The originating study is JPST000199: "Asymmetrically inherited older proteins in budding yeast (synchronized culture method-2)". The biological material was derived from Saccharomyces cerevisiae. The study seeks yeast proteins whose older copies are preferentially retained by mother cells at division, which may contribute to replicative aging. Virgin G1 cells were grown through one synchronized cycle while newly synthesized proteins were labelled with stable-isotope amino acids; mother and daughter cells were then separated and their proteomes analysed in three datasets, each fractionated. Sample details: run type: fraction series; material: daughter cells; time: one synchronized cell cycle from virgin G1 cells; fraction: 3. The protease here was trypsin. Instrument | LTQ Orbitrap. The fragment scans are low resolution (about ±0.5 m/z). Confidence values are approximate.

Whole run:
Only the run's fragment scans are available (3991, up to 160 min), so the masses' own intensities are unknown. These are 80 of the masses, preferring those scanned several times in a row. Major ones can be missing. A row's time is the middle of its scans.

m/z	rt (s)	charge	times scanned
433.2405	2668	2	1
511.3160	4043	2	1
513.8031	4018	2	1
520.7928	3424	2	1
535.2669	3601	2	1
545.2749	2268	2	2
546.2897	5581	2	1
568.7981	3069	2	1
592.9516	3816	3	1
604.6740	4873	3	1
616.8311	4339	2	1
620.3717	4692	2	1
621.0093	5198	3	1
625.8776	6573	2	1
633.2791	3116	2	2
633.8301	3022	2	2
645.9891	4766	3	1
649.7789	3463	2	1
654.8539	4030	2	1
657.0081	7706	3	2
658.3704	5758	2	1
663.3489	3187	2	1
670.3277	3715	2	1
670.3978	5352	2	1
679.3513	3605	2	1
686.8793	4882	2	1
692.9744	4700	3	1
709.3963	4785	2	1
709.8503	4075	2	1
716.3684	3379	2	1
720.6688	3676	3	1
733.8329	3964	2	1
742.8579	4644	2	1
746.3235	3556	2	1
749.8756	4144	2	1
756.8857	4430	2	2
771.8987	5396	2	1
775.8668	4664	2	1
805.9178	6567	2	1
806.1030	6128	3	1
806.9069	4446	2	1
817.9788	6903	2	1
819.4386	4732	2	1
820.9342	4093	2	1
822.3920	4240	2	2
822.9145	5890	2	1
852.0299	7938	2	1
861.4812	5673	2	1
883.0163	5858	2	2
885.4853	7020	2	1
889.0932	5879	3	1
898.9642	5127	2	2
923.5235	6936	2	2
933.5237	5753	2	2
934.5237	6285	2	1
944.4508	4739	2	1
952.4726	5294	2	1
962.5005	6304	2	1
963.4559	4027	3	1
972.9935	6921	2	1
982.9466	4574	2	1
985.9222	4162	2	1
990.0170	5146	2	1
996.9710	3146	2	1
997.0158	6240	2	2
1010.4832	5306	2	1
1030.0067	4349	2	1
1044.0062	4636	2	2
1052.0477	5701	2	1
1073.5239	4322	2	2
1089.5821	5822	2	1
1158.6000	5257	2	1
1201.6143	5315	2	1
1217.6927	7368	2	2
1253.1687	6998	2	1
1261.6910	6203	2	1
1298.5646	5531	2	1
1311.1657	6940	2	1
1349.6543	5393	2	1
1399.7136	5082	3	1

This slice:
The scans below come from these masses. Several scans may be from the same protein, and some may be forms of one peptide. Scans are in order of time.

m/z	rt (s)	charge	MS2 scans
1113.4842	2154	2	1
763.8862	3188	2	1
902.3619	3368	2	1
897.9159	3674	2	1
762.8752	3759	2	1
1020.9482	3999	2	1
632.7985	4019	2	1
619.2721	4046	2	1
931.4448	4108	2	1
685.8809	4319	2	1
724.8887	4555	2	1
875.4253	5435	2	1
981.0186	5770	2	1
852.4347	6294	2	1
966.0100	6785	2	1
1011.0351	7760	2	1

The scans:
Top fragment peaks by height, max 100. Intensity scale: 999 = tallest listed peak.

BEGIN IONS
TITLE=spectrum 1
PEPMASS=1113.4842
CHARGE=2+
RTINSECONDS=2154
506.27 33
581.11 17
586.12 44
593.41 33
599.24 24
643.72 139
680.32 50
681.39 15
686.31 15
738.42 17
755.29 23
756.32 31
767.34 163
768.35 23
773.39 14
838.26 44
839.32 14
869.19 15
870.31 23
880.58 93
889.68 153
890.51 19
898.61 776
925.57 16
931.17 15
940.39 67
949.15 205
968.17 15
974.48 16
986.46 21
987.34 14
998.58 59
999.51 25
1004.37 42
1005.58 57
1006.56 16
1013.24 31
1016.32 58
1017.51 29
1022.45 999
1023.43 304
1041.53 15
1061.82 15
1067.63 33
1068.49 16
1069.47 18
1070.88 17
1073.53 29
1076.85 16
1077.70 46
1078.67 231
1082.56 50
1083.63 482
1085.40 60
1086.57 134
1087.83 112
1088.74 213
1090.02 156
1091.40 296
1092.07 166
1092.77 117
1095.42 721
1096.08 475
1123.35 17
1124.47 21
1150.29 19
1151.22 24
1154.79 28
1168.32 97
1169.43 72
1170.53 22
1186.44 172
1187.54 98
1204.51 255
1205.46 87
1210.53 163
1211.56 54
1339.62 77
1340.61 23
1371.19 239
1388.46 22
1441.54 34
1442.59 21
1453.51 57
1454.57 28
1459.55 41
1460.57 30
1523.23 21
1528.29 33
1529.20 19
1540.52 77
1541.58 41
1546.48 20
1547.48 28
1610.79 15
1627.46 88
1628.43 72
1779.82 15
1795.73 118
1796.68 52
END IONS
Explained peaks:
| m/z | ion |
|---|---|
| 506.27 | y5 |
| 593.41 | y6 |
| 680.32 | y7 |
| 767.34 | y8 |
| 838.26 | y9 |
| 1022.45 | y11 |
| 1210.53 | y13 |
| 1339.62 | y14 |
| 1795.73 | y19 |
| 898.61 | y19^2 |
| 949.15 | y20^2 |
| 599.24 | b6 |
| 686.31 | b7 |
| 1016.32 | b10 |
| 1204.51 | b12 |
| 1388.46 | b14 |
| 1459.55 | b15 |
| 755.29 | b8-H2O |
| 756.32 | b8-NH3 |
| 870.31 | b9-NH3 |
| 1085.40 | b11-H2O |
| 1186.44 | b12-H2O |
| 1441.54 | b15-H2O |
| 681.39 | y7 iso1 |
| 768.35 | y8 iso1 |
| 839.32 | y9 iso1 |
| 1017.51 | b10 iso1 |
| 1023.43 | y11 iso1 |
| 1187.54 | b12-H2O iso1 |
| 1205.46 | b12 iso1 |
| 1211.56 | y13 iso1 |
| 1340.61 | y14 iso1 |
| 1460.57 | b15 iso1 |
| 1796.68 | y19 iso1 |
Peptide call: AEETPASSNESTPSASSSSSANK
Match probability: 99%
Close rivals: nothing close

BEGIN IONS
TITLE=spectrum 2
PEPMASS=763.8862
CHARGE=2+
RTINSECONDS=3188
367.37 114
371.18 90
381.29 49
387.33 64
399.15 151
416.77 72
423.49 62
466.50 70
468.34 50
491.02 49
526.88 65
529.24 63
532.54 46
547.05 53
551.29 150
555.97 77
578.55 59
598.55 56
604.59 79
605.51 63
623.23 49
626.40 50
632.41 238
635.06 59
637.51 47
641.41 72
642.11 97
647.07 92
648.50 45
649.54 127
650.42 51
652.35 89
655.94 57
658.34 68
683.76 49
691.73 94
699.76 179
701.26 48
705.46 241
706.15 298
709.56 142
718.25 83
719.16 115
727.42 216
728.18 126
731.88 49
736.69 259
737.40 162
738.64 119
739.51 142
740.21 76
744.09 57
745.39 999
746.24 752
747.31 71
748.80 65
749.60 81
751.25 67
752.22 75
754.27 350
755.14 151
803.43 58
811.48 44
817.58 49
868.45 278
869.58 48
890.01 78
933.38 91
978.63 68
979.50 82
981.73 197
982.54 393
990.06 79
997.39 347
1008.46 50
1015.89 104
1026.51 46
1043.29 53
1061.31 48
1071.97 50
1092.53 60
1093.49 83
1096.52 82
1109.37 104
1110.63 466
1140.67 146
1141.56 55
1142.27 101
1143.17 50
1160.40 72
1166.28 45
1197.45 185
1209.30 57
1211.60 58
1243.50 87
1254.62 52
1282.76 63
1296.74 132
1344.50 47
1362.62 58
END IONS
Explained peaks:
| m/z | ion |
|---|---|
| 367.37 | y3 |
| 466.50 | y4 |
| 652.35 | y6 |
| 739.51 | y7 |
| 868.45 | y8 |
| 982.54 | y9 |
| 1110.63 | y10 |
| 1160.40 | b11 |
| 1092.53 | y10-H2O |
| 1093.49 | y10-NH3 |
| 399.15 | b4-H2O |
| 641.41 | b6-H2O |
| 642.11 | b6-NH3 |
| 1243.50 | b12-H2O |
| 869.58 | y8 iso1 |
Peptide call: ESTVQNESGEVTLK[Label:13C(6)]
Match probability: 99%
Close rivals: nothing close

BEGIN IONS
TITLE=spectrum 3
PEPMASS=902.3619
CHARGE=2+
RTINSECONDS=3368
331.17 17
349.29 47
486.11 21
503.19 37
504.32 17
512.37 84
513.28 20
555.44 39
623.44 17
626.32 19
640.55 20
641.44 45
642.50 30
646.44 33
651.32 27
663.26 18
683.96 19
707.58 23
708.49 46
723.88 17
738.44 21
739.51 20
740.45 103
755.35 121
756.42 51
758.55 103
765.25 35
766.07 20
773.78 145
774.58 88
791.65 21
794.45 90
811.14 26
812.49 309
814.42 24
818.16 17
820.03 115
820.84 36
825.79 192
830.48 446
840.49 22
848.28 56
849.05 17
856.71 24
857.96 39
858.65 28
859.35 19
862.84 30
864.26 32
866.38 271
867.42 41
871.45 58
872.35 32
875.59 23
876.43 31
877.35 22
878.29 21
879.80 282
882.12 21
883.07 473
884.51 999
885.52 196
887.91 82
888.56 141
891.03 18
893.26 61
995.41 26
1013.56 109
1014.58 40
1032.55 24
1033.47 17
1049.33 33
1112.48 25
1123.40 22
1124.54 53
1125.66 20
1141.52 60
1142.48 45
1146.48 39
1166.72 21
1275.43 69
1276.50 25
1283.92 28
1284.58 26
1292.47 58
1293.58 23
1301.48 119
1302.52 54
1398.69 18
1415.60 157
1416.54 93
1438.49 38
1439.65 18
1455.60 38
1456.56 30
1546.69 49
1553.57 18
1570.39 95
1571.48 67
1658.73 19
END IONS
Explained peaks:
| m/z | ion |
|---|---|
| 349.29 | y3 |
| 512.37 | y4 |
| 641.44 | y5 |
| 755.35 | y6 |
| 884.51 | y7 |
| 1013.56 | y8 |
| 1141.52 | y9 |
| 1301.48 | y10 |
| 651.32 | y10^2 |
| 1415.60 | y11 |
| 708.49 | y11^2 |
| 1546.69 | y12 |
| 773.78 | y12^2 |
| 830.48 | y13^2 |
| 503.19 | b5 |
| 1049.33 | b9 |
| 1292.47 | b11 |
| 1455.60 | b12 |
| 1570.39 | b13 |
| 738.44 | y6-NH3 |
| 866.38 | y7-H2O |
| 995.41 | y8-H2O |
| 1124.54 | y9-NH3 |
| 1284.58 | y10-NH3 |
| 486.11 | b5-NH3 |
| 646.44 | b6-NH3 |
| 1032.55 | b9-NH3 |
| 1146.48 | b10-NH3 |
| 1275.43 | b11-NH3 |
| 1438.49 | b12-NH3 |
| 504.32 | b5 iso1 |
| 513.28 | y4 iso1 |
| 756.42 | y6 iso1 |
| 885.52 | y7 iso1 |
| 1014.58 | y8 iso1 |
| 1033.47 | b9-NH3 iso1 |
| 1125.66 | y9-NH3 iso1 |
| 1142.48 | y9 iso1 |
| 1276.50 | b11-NH3 iso1 |
| 1293.58 | b11 iso1 |
| 1302.52 | y10 iso1 |
| 1416.54 | y11 iso1 |
| 1439.65 | b12-NH3 iso1 |
| 1456.56 | b12 iso1 |
| 1571.48 | b13 iso1 |
Peptide call: SGIMNC[Carbamidomethyl]QEENEYDSK
Match probability: 99%
Close rivals: nothing close

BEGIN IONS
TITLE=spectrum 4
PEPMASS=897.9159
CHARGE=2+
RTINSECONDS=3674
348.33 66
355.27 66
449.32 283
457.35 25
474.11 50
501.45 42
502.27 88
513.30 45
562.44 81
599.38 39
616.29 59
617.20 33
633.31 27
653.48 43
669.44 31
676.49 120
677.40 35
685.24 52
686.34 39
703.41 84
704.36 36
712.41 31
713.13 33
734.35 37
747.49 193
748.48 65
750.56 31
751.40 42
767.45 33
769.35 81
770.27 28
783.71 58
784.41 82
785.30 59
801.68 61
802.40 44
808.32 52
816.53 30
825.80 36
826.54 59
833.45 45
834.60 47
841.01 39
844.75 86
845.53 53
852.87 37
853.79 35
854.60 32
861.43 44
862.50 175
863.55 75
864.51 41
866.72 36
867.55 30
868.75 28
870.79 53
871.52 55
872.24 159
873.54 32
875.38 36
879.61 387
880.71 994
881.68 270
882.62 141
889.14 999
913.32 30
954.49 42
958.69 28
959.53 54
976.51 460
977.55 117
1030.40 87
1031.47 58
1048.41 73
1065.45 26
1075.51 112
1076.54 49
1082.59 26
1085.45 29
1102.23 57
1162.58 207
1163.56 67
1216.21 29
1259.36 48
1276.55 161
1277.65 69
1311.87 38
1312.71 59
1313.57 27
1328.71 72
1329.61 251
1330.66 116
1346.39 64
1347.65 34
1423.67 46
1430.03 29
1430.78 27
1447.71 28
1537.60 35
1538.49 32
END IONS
Explained peaks:
| m/z | ion |
|---|---|
| 348.33 | y3 |
| 449.32 | y4 |
| 562.44 | y5 |
| 676.49 | y6 |
| 747.49 | y7 |
| 862.50 | y8 |
| 976.51 | y9 |
| 1075.51 | y10 |
| 1162.58 | y11 |
| 1276.55 | y12 |
| 1423.67 | y13 |
| 769.35 | y14^2 |
| 633.31 | b5 |
| 1048.41 | b9 |
| 1447.71 | b13 |
| 959.53 | y9-NH3 |
| 355.27 | b3-NH3 |
| 502.27 | b4-NH3 |
| 616.29 | b5-NH3 |
| 703.41 | b6-NH3 |
| 802.40 | b7-NH3 |
| 1030.40 | b9-H2O |
| 1328.71 | b12-H2O |
| 1329.61 | b12-NH3 |
| 889.14 | p-H2O^2 |
| 677.40 | y6 iso1 |
| 704.36 | b6-NH3 iso1 |
| 748.48 | y7 iso1 |
| 863.55 | y8 iso1 |
| 977.55 | y9 iso1 |
| 1076.54 | y10 iso1 |
| 1163.56 | y11 iso1 |
| 1277.65 | y12 iso1 |
| 1330.66 | b12-NH3 iso1 |
Peptide call: QENFNSVNDANITSNK
Match probability: 99%
Close rivals: nothing close

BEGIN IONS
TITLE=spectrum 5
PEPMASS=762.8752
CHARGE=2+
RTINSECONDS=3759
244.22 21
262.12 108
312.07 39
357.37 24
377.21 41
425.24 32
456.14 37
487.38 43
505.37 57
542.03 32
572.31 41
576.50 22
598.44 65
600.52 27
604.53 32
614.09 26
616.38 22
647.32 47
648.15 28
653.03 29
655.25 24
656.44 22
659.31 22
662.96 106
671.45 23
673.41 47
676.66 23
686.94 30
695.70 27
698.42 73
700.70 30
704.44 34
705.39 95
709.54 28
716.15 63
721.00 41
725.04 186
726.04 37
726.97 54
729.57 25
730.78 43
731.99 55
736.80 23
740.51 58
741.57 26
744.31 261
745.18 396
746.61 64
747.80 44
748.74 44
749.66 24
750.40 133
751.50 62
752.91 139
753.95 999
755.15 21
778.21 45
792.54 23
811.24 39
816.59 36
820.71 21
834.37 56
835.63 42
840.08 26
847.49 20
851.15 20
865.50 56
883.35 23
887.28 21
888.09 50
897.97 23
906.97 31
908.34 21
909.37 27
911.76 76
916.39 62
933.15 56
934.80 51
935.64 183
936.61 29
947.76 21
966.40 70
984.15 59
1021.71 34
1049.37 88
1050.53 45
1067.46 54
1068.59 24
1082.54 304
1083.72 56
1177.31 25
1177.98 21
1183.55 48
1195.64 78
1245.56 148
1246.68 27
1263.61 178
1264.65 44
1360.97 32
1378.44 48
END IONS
Explained peaks:
| m/z | ion |
|---|---|
| 262.12 | y2 |
| 377.21 | y3 |
| 505.37 | y4 |
| 705.39 | y6 |
| 834.37 | y7 |
| 935.64 | y8 |
| 1082.54 | y9 |
| 1195.64 | y10 |
| 662.96 | y11^2 |
| 1263.61 | b11 |
| 312.07 | b3-H2O |
| 425.24 | b4-H2O |
| 572.31 | b5-H2O |
| 673.41 | b6-H2O |
| 1245.56 | b11-H2O |
| 753.95 | p-H2O^2 |
| 936.61 | y8 iso1 |
| 1083.72 | y9 iso1 |
| 1264.65 | b11 iso1 |
Peptide call: EAEIFTETVKDDK
Match probability: 99%
Close rivals: nothing close

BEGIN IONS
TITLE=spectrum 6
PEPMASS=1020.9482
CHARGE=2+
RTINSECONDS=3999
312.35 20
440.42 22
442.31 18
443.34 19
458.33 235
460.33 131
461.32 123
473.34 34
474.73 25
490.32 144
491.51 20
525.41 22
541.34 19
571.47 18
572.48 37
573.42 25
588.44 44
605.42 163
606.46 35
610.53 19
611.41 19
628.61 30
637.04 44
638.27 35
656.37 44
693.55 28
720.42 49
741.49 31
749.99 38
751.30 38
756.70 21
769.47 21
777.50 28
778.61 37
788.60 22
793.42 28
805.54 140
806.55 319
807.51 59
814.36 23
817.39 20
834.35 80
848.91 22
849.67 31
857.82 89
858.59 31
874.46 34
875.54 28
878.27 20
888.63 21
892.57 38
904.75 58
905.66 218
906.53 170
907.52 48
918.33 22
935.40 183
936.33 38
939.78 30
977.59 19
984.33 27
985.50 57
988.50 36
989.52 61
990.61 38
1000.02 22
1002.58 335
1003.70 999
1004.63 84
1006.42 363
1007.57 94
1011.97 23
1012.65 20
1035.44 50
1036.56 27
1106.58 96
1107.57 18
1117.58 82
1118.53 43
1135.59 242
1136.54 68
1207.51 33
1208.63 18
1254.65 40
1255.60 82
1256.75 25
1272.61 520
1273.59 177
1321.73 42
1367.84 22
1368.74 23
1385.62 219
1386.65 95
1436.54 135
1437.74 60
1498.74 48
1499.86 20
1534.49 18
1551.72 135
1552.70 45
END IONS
Explained peaks:
| m/z | ion |
|---|---|
| 490.32 | y4 |
| 605.42 | y5 |
| 720.42 | y6 |
| 834.35 | y7 |
| 935.40 | y8 |
| 1006.42 | y9 |
| 1135.59 | y10 |
| 1272.61 | y11 |
| 1385.62 | y12 |
| 1498.74 | y13 |
| 749.99 | y13^2 |
| 857.82 | y15^2 |
| 656.37 | b5 |
| 769.47 | b6 |
| 906.53 | b7 |
| 1035.44 | b8 |
| 1106.58 | b9 |
| 1207.51 | b10 |
| 1321.73 | b11 |
| 1436.54 | b12 |
| 1551.72 | b13 |
| 473.34 | y4-NH3 |
| 817.39 | y7-NH3 |
| 918.33 | y8-NH3 |
| 988.50 | y9-H2O |
| 989.52 | y9-NH3 |
| 1117.58 | y10-H2O |
| 1254.65 | y11-H2O |
| 1255.60 | y11-NH3 |
| 805.54 | y14-H2O^2 |
| 525.41 | b4-H2O |
| 888.63 | b7-H2O |
| 741.49 | a6 |
| 1011.97 | p-H2O^2 |
| 491.51 | y4 iso1 |
| 606.46 | y5 iso1 |
| 907.52 | b7 iso1 |
| 936.33 | y8 iso1 |
| 990.61 | y9-NH3 iso1 |
| 1007.57 | y9 iso1 |
| 1036.56 | b8 iso1 |
| 1107.57 | b9 iso1 |
| 1136.54 | y10 iso1 |
| 1208.63 | b10 iso1 |
| 1256.75 | y11-NH3 iso1 |
| 1273.59 | y11 iso1 |
| 1386.65 | y12 iso1 |
| 1437.74 | b12 iso1 |
| 1499.86 | y13 iso1 |
| 1552.70 | b13 iso1 |
Peptide call: YYSEIIHEATNDDNNSR
Match probability: 99%
Close rivals: nothing close

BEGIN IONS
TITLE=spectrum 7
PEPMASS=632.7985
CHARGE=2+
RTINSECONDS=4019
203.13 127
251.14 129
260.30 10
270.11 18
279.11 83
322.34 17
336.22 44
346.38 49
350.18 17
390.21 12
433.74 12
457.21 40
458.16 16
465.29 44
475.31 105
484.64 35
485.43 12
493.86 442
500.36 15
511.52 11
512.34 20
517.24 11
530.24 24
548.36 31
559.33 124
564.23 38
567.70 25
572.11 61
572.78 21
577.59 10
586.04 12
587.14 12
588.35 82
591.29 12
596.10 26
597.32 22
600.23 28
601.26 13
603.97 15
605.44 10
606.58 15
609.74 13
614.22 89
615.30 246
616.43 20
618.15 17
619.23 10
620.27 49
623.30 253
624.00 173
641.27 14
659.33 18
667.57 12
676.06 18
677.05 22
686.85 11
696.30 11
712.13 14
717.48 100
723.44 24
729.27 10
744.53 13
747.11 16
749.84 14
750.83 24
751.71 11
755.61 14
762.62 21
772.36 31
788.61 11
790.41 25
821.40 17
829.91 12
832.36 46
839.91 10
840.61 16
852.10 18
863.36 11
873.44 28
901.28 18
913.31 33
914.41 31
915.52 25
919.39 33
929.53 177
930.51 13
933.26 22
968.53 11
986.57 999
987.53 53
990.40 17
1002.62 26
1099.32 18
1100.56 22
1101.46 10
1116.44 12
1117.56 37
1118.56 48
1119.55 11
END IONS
Explained peaks:
| m/z | ion |
|---|---|
| 346.38 | y3 |
| 475.31 | y4 |
| 588.35 | y5 |
| 717.48 | y6 |
| 929.53 | y8 |
| 465.29 | y8^2 |
| 986.57 | y9 |
| 493.86 | y9^2 |
| 1117.56 | y10 |
| 559.33 | y10^2 |
| 279.11 | b2 |
| 336.22 | b3 |
| 548.36 | b5 |
| 790.41 | b7 |
| 919.39 | b8 |
| 1118.56 | b10 |
| 457.21 | y4-H2O |
| 530.24 | b5-H2O |
| 772.36 | b7-H2O |
| 251.14 | a2 |
| 624.00 | p-H2O^2 |
| 458.16 | y4-H2O iso1 |
| 930.51 | y8 iso1 |
| 987.53 | y9 iso1 |
| 1119.55 | b10 iso1 |
Peptide call: FMGPDEIEAQK
Match probability: 99%
Close rivals: nothing close

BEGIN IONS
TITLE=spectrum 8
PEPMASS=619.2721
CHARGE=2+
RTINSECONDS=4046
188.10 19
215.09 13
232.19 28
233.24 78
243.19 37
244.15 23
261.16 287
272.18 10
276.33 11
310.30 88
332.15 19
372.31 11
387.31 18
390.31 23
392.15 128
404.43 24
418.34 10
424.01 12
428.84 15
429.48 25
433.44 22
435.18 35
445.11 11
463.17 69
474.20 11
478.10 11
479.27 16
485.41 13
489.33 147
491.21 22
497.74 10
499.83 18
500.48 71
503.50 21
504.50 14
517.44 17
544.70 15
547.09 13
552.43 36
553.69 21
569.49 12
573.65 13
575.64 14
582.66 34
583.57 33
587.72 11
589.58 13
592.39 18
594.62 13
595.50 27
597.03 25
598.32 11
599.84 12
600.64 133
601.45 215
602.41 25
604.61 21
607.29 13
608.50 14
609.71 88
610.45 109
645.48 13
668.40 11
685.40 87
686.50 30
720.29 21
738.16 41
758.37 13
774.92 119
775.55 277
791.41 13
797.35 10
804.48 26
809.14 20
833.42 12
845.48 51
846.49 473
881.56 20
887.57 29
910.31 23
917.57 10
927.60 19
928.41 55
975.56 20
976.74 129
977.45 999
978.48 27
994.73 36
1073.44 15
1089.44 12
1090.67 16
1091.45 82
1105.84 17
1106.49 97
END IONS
Explained peaks:
| m/z | ion |
|---|---|
| 429.48 | y3 |
| 500.48 | y4 |
| 775.55 | y6 |
| 846.49 | y7 |
| 977.45 | y8 |
| 489.33 | y8^2 |
| 1106.49 | y9 |
| 261.16 | b2 |
| 392.15 | b3 |
| 463.17 | b4 |
| 738.16 | b6 |
| 809.14 | b7 |
| 243.19 | b2-H2O |
| 720.29 | b6-H2O |
| 233.24 | a2 |
| 435.18 | a4 |
| 610.45 | p-H2O^2 |
| 978.48 | y8 iso1 |
Peptide call: MEMAC[Carbamidomethyl]DALYK[Label:13C(6)]
Match probability: 99%
Close rivals: nothing close

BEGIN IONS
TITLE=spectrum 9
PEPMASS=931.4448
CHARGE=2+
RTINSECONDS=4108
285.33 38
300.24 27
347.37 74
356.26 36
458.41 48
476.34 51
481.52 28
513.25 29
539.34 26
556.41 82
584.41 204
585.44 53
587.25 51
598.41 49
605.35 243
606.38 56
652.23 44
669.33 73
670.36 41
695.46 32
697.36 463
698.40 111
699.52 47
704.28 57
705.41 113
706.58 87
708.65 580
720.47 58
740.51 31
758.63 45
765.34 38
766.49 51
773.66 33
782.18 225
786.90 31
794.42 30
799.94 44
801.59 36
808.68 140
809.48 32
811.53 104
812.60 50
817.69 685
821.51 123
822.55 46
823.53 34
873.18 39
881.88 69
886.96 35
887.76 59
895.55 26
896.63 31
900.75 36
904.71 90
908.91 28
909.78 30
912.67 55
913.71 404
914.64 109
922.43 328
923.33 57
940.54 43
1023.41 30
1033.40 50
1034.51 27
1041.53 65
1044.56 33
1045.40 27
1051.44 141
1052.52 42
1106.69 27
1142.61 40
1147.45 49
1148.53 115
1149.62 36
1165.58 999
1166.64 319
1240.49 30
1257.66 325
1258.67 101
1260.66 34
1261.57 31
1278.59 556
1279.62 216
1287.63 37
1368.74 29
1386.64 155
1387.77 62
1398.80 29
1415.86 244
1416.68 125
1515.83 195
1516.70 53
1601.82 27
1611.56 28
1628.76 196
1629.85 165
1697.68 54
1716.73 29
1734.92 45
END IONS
Explained peaks:
| m/z | ion |
|---|---|
| 347.37 | y3 |
| 476.34 | y4 |
| 605.35 | y5 |
| 720.47 | y6 |
| 821.51 | y7 |
| 1051.44 | y9 |
| 1165.58 | y10 |
| 1278.59 | y11 |
| 1415.86 | y12 |
| 708.65 | y12^2 |
| 782.18 | y13^2 |
| 817.69 | y14^2 |
| 300.24 | b3 |
| 584.41 | b5 |
| 697.36 | b6 |
| 811.53 | b7 |
| 940.54 | b8 |
| 1041.53 | b9 |
| 1142.61 | b10 |
| 1257.66 | b11 |
| 1386.64 | b12 |
| 1515.83 | b13 |
| 1628.76 | b14 |
| 587.25 | y5-H2O |
| 1147.45 | y10-H2O |
| 1148.53 | y10-NH3 |
| 1260.66 | y11-H2O |
| 808.68 | y14-H2O^2 |
| 794.42 | b7-NH3 |
| 1240.49 | b11-NH3 |
| 556.41 | a5 |
| 669.33 | a6 |
| 585.44 | b5 iso1 |
| 606.38 | y5 iso1 |
| 698.40 | b6 iso1 |
| 812.60 | b7 iso1 |
| 822.55 | y7 iso1 |
| 1052.52 | y9 iso1 |
| 1149.62 | y10-NH3 iso1 |
| 1166.64 | y10 iso1 |
| 1258.67 | b11 iso1 |
| 1279.62 | y11 iso1 |
| 1387.77 | b12 iso1 |
| 1416.68 | y12 iso1 |
| 1516.70 | b13 iso1 |
| 1629.85 | b14 iso1 |
Peptide call: VEAFHINETTDEEISK
Match probability: 99%
Close rivals: nothing close

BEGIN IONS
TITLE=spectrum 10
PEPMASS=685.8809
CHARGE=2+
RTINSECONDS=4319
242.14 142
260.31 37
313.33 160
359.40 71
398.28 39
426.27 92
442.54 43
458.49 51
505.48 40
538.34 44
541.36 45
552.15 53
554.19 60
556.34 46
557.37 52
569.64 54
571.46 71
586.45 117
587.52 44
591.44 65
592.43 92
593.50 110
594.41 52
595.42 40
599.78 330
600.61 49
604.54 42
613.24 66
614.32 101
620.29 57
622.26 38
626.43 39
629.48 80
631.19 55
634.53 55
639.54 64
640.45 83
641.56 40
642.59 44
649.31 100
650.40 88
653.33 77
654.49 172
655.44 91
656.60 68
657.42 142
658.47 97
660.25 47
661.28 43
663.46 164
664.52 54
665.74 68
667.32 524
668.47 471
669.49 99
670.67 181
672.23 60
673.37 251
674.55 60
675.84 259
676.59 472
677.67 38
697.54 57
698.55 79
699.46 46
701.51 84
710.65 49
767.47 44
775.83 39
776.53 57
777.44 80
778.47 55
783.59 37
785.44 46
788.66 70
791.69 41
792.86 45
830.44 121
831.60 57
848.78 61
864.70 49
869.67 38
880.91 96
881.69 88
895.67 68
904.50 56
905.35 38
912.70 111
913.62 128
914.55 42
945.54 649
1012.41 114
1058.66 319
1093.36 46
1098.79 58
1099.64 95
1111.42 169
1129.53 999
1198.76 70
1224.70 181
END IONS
Explained peaks:
| m/z | ion |
|---|---|
| 260.31 | y2 |
| 359.40 | y3 |
| 458.49 | y4 |
| 586.45 | y5 |
| 701.51 | y6 |
| 830.44 | y7 |
| 945.54 | y8 |
| 1058.66 | y9 |
| 1129.53 | y10 |
| 629.48 | y11^2 |
| 242.14 | b2 |
| 313.33 | b3 |
| 426.27 | b4 |
| 541.36 | b5 |
| 785.44 | b7 |
| 913.62 | b8 |
| 1012.41 | b9 |
| 1111.42 | b10 |
| 1224.70 | b11 |
| 653.33 | b6-NH3 |
| 767.47 | b7-H2O |
| 398.28 | a4 |
| 676.59 | p-H2O^2 |
| 587.52 | y5 iso1 |
| 831.60 | y7 iso1 |
| 914.55 | b8 iso1 |
Peptide call: IQAIDEDQVVIK
Match probability: 99%
Close rivals: nothing close

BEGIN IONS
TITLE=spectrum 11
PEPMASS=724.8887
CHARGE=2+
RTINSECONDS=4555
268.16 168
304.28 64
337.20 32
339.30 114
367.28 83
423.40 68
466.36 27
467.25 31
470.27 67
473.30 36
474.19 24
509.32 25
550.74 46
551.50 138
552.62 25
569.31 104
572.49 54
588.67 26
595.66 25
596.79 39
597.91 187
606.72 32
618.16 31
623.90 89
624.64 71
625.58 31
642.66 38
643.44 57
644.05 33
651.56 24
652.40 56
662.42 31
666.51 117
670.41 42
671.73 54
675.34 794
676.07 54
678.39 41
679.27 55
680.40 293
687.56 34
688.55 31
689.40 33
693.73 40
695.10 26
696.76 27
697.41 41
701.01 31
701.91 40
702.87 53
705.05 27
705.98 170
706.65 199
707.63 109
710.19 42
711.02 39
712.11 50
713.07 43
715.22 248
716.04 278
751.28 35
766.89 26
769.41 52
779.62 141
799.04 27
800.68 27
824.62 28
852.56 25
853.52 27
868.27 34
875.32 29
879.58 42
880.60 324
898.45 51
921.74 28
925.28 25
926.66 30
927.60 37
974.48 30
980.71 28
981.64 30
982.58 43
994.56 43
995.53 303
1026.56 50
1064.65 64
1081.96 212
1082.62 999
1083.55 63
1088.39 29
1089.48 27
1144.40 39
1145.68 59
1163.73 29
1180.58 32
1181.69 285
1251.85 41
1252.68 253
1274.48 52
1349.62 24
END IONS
Explained peaks:
| m/z | ion |
|---|---|
| 423.40 | y3 |
| 551.50 | y4 |
| 680.40 | y5 |
| 779.62 | y6 |
| 880.60 | y7 |
| 995.53 | y8 |
| 1082.62 | y9 |
| 1181.69 | y10 |
| 1252.68 | y11 |
| 675.34 | y12^2 |
| 268.16 | b3 |
| 367.28 | b4 |
| 569.31 | b6 |
| 670.41 | b7 |
| 769.41 | b8 |
| 898.45 | b9 |
| 1026.56 | b10 |
| 662.42 | y5-H2O |
| 1064.65 | y9-H2O |
| 1163.73 | y10-H2O |
| 666.51 | y12-H2O^2 |
| 652.40 | b7-H2O |
| 339.30 | a4 |
| 716.04 | p-H2O^2 |
| 552.62 | y4 iso1 |
| 1083.55 | y9 iso1 |
Peptide call: VPAVSDTVEQLER[Label:13C(6)]
Match probability: 99%
Close rivals: nothing close

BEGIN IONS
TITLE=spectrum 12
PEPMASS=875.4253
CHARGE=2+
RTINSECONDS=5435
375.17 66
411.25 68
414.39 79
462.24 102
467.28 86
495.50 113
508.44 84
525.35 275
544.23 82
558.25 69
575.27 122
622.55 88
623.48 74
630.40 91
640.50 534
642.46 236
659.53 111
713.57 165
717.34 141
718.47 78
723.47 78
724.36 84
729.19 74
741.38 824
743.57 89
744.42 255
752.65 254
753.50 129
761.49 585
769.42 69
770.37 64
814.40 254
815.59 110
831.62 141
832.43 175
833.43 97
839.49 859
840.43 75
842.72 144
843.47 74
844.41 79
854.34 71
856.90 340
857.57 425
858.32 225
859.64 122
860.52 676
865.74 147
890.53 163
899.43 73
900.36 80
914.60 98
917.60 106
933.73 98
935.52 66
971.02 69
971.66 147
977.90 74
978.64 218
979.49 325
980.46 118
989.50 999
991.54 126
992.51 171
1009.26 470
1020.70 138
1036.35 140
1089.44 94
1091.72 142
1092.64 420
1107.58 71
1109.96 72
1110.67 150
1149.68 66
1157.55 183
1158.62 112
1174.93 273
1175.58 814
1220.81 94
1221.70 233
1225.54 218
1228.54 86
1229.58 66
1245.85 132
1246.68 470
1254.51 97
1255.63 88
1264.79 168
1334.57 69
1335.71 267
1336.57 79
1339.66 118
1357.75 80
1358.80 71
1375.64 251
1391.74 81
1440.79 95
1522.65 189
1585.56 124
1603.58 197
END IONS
Explained peaks:
| m/z | ion |
|---|---|
| 860.52 | y7 |
| 989.50 | y8 |
| 495.50 | y8^2 |
| 1175.58 | y9 |
| 1246.68 | y10 |
| 1375.64 | y11 |
| 1522.65 | y12 |
| 375.17 | b3 |
| 575.27 | b5 |
| 761.49 | b6 |
| 890.53 | b7 |
| 1157.55 | y9-H2O |
| 558.25 | b5-NH3 |
| 744.42 | b6-NH3 |
Peptide call: INFEAWELTDNTYK[Label:13C(6)]
Match probability: 90%
Close rivals: nothing close

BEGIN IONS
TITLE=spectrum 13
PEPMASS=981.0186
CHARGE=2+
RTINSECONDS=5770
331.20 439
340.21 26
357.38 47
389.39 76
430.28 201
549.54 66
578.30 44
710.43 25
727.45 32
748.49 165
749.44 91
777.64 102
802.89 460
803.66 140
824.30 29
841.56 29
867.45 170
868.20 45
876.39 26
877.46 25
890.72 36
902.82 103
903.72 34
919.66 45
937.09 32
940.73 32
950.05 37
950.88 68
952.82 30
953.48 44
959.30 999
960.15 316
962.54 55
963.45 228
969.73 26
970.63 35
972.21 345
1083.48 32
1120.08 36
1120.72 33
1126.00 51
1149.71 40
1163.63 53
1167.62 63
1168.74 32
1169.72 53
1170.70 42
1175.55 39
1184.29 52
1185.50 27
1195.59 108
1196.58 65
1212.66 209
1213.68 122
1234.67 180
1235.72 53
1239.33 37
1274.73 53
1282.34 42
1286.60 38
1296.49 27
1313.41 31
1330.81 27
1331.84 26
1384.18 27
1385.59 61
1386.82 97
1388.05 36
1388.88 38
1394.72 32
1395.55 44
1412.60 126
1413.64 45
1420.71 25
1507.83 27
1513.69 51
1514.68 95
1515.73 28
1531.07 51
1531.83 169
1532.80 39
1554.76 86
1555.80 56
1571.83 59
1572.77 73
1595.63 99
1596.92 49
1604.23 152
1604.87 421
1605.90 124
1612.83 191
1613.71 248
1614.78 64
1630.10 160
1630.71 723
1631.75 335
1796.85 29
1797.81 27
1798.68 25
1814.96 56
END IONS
Explained peaks:
| m/z | ion |
|---|---|
| 549.54 | y5 |
| 777.64 | y7 |
| 1120.72 | y10 |
| 1234.67 | y11 |
| 1420.71 | y12 |
| 1604.87 | y14 |
| 802.89 | y14^2 |
| 867.45 | y15^2 |
| 727.45 | b6 |
| 1412.60 | b12 |
| 340.21 | b3-NH3 |
| 710.43 | b6-NH3 |
| 824.30 | b7-NH3 |
| 953.48 | b8-NH3 |
| 1167.62 | b10-NH3 |
| 1296.49 | b11-NH3 |
| 1394.72 | b12-H2O |
| 1395.55 | b12-NH3 |
| 972.21 | p-H2O^2 |
| 1168.74 | b10-NH3 iso1 |
| 1235.72 | y11 iso1 |
| 1413.64 | b12 iso1 |
| 1605.90 | y14 iso1 |
Peptide call: INEPSWNETIEVLVPSK[Label:13C(6)]
Match probability: 99%
Close rivals: nothing close

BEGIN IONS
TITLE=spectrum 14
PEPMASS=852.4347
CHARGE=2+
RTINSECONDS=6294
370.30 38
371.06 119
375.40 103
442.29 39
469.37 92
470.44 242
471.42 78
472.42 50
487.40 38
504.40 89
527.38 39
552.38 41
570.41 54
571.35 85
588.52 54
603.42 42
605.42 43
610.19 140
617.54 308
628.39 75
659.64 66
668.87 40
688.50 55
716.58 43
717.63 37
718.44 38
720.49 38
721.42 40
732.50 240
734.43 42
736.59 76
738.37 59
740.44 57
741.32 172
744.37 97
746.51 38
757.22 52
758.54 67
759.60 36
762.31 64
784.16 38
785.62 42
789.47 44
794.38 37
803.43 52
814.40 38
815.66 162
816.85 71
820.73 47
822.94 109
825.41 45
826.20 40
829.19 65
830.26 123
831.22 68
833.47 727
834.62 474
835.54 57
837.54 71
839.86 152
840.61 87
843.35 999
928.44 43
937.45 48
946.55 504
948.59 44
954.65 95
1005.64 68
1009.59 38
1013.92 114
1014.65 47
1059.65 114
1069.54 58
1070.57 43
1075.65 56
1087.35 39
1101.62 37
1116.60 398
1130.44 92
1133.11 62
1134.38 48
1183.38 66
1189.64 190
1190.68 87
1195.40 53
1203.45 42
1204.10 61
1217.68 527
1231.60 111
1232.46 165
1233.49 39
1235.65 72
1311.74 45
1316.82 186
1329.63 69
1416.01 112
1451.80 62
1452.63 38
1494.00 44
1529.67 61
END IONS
Explained peaks:
| m/z | ion |
|---|---|
| 375.40 | y3 |
| 504.40 | y4 |
| 617.54 | y5 |
| 732.50 | y6 |
| 946.55 | y8 |
| 1059.65 | y9 |
| 1116.60 | y10 |
| 1217.68 | y11 |
| 1316.82 | y12 |
| 1416.01 | y13 |
| 588.52 | b5 |
| 758.54 | b7 |
| 1329.63 | b12 |
| 370.30 | b3-H2O |
| 371.06 | b3-NH3 |
| 469.37 | b4-H2O |
| 470.44 | b4-NH3 |
| 570.41 | b5-H2O |
| 571.35 | b5-NH3 |
| 628.39 | b6-NH3 |
| 740.44 | b7-H2O |
| 741.32 | b7-NH3 |
| 840.61 | b8-NH3 |
| 954.65 | b9-H2O |
| 1069.54 | b10-H2O |
| 1311.74 | b12-H2O |
| 843.35 | p-H2O^2 |
| 471.42 | b4-NH3 iso1 |
| 759.60 | b7 iso1 |
Peptide call: QC[Carbamidomethyl]VVTGLVDDLESLR
Match probability: 99%
Close rivals: nothing close

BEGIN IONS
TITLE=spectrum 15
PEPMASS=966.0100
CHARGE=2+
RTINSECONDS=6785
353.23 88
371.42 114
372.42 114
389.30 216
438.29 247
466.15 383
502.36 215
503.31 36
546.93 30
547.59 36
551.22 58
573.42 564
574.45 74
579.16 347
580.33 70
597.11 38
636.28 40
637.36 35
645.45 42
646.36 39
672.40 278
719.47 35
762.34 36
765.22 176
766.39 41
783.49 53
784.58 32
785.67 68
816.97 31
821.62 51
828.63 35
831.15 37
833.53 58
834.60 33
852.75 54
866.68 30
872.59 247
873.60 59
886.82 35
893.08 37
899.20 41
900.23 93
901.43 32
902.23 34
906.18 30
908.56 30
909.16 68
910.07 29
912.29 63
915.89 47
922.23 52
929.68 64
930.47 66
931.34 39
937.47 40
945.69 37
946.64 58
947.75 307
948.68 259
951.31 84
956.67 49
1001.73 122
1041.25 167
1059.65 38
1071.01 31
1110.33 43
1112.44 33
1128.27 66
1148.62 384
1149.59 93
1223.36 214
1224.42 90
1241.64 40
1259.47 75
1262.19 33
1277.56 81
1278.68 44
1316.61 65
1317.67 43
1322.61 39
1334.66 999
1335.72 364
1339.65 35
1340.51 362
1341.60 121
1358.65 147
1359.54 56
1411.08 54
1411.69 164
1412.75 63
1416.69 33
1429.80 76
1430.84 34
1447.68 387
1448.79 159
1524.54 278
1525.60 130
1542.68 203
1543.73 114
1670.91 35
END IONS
Explained peaks:
| m/z | ion |
|---|---|
| 389.30 | y3 |
| 502.36 | y4 |
| 573.42 | y5 |
| 672.40 | y6 |
| 785.67 | y7 |
| 872.59 | y8 |
| 1001.73 | y9 |
| 1148.62 | y10 |
| 1277.56 | y11 |
| 1334.66 | y12 |
| 1447.68 | y13 |
| 783.49 | b8 |
| 930.47 | b9 |
| 1059.65 | b10 |
| 1358.65 | b13 |
| 1542.68 | b15 |
| 1670.91 | b16 |
| 1316.61 | y12-H2O |
| 353.23 | b4-H2O |
| 466.15 | b5-H2O |
| 579.16 | b6-H2O |
| 636.28 | b7-H2O |
| 765.22 | b8-H2O |
| 1241.64 | b12-H2O |
| 1411.69 | b14-H2O |
| 371.42 | b4 or y3-H2O |
| 503.31 | y4 iso1 |
| 574.45 | y5 iso1 |
| 580.33 | b6-H2O iso1 |
| 766.39 | b8-H2O iso1 |
| 784.58 | b8 iso1 |
| 873.60 | y8 iso1 |
| 931.34 | b9 iso1 |
| 1149.59 | y10 iso1 |
| 1278.68 | y11 iso1 |
| 1335.72 | y12 iso1 |
| 1359.54 | b13 iso1 |
| 1412.75 | b14-H2O iso1 |
| 1448.79 | y13 iso1 |
| 1543.73 | b15 iso1 |
Peptide call: EPSGIIGEFESLVAIQNK
Match probability: 99%
Close rivals: nothing close

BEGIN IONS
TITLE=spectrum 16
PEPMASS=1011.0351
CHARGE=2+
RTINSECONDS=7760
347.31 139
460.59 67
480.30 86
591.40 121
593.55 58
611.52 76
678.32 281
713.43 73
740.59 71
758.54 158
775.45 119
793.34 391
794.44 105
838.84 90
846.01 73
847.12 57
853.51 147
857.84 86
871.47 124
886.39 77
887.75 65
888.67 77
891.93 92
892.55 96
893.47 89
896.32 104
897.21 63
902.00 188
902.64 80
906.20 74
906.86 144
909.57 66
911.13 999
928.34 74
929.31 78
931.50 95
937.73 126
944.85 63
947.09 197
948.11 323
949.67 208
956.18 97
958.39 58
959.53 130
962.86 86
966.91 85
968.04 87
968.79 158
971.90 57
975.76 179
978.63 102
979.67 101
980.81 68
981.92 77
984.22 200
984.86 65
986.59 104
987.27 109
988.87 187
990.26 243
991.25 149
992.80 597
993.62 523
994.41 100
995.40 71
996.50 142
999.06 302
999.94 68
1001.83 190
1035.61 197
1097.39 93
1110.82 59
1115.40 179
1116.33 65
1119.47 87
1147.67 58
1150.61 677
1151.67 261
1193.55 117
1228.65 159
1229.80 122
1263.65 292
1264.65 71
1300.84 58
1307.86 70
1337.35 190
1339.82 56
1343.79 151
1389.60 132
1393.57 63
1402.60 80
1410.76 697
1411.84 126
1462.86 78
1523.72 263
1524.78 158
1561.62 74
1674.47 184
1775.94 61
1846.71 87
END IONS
Explained peaks:
| m/z | ion |
|---|---|
| 347.31 | y3 |
| 591.40 | y5 |
| 678.32 | y6 |
| 793.34 | y7 |
| 906.20 | y8 |
| 1035.61 | y9 |
| 1150.61 | y10 |
| 1263.65 | y11 |
| 1410.76 | y12 |
| 1523.72 | y13 |
| 911.13 | y16^2 |
| 611.52 | b6 |
| 758.54 | b7 |
| 871.47 | b8 |
| 986.59 | b9 |
| 1115.40 | b10 |
| 1228.65 | b11 |
| 1343.79 | b12 |
| 1561.62 | b14 |
| 1775.94 | b16 |
| 1393.57 | y12-NH3 |
| 480.30 | b5-H2O |
| 740.59 | b7-H2O |
| 853.51 | b8-H2O |
| 1001.83 | p-H2O^2 |
| 794.44 | y7 iso1 |
| 1116.33 | b10 iso1 |
| 1151.67 | y10 iso1 |
| 1229.80 | b11 iso1 |
| 1264.65 | y11 iso1 |
| 1411.84 | y12 iso1 |
| 1524.78 | y13 iso1 |
Peptide call: LSPSIIFIDEIDSMLTAR
Match probability: 99%
Close rivals: nothing close

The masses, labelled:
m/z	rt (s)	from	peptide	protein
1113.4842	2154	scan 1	AEETPASSNESTPSASSSSSANK	SRP40
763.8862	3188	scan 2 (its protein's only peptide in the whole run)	ESTVQNESGEVTLK[Label:13C(6)]	NAB6 (rests on one peptide)
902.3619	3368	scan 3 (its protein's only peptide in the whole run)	SGIMNC[Carbamidomethyl]QEENEYDSK	DBR1 (rests on one peptide)
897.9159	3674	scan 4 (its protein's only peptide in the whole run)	QENFNSVNDANITSNK	SSN2 (rests on one peptide)
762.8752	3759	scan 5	EAEIFTETVKDDK	BOI2
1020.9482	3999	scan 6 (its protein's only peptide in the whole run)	YYSEIIHEATNDDNNSR	PDS5 (rests on one peptide)
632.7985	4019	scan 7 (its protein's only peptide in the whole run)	FMGPDEIEAQK	NOP4 (rests on one peptide)
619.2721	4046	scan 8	MEMAC[Carbamidomethyl]DALYK[Label:13C(6)]	PDA1
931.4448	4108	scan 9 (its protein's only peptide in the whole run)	VEAFHINETTDEEISK	MRP8 (rests on one peptide)
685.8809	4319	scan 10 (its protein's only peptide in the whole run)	IQAIDEDQVVIK	GNT1 (rests on one peptide)
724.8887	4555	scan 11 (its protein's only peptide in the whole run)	VPAVSDTVEQLER[Label:13C(6)]	RCR1 (rests on one peptide)
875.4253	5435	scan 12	INFEAWELTDNTYK[Label:13C(6)]	SRP40
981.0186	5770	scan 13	INEPSWNETIEVLVPSK[Label:13C(6)]	TCB3
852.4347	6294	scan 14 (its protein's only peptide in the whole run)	QC[Carbamidomethyl]VVTGLVDDLESLR	MCT1 (rests on one peptide)
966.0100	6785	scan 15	EPSGIIGEFESLVAIQNK	YOL057W
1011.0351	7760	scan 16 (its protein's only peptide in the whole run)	LSPSIIFIDEIDSMLTAR	YTA6 (rests on one peptide)

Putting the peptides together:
- Scans 1 and 12: 2 peptides of Suppressor protein SRP40 (SRP40, P32583). These scans cover residues 295-317 and 343-356 of its 406 residues.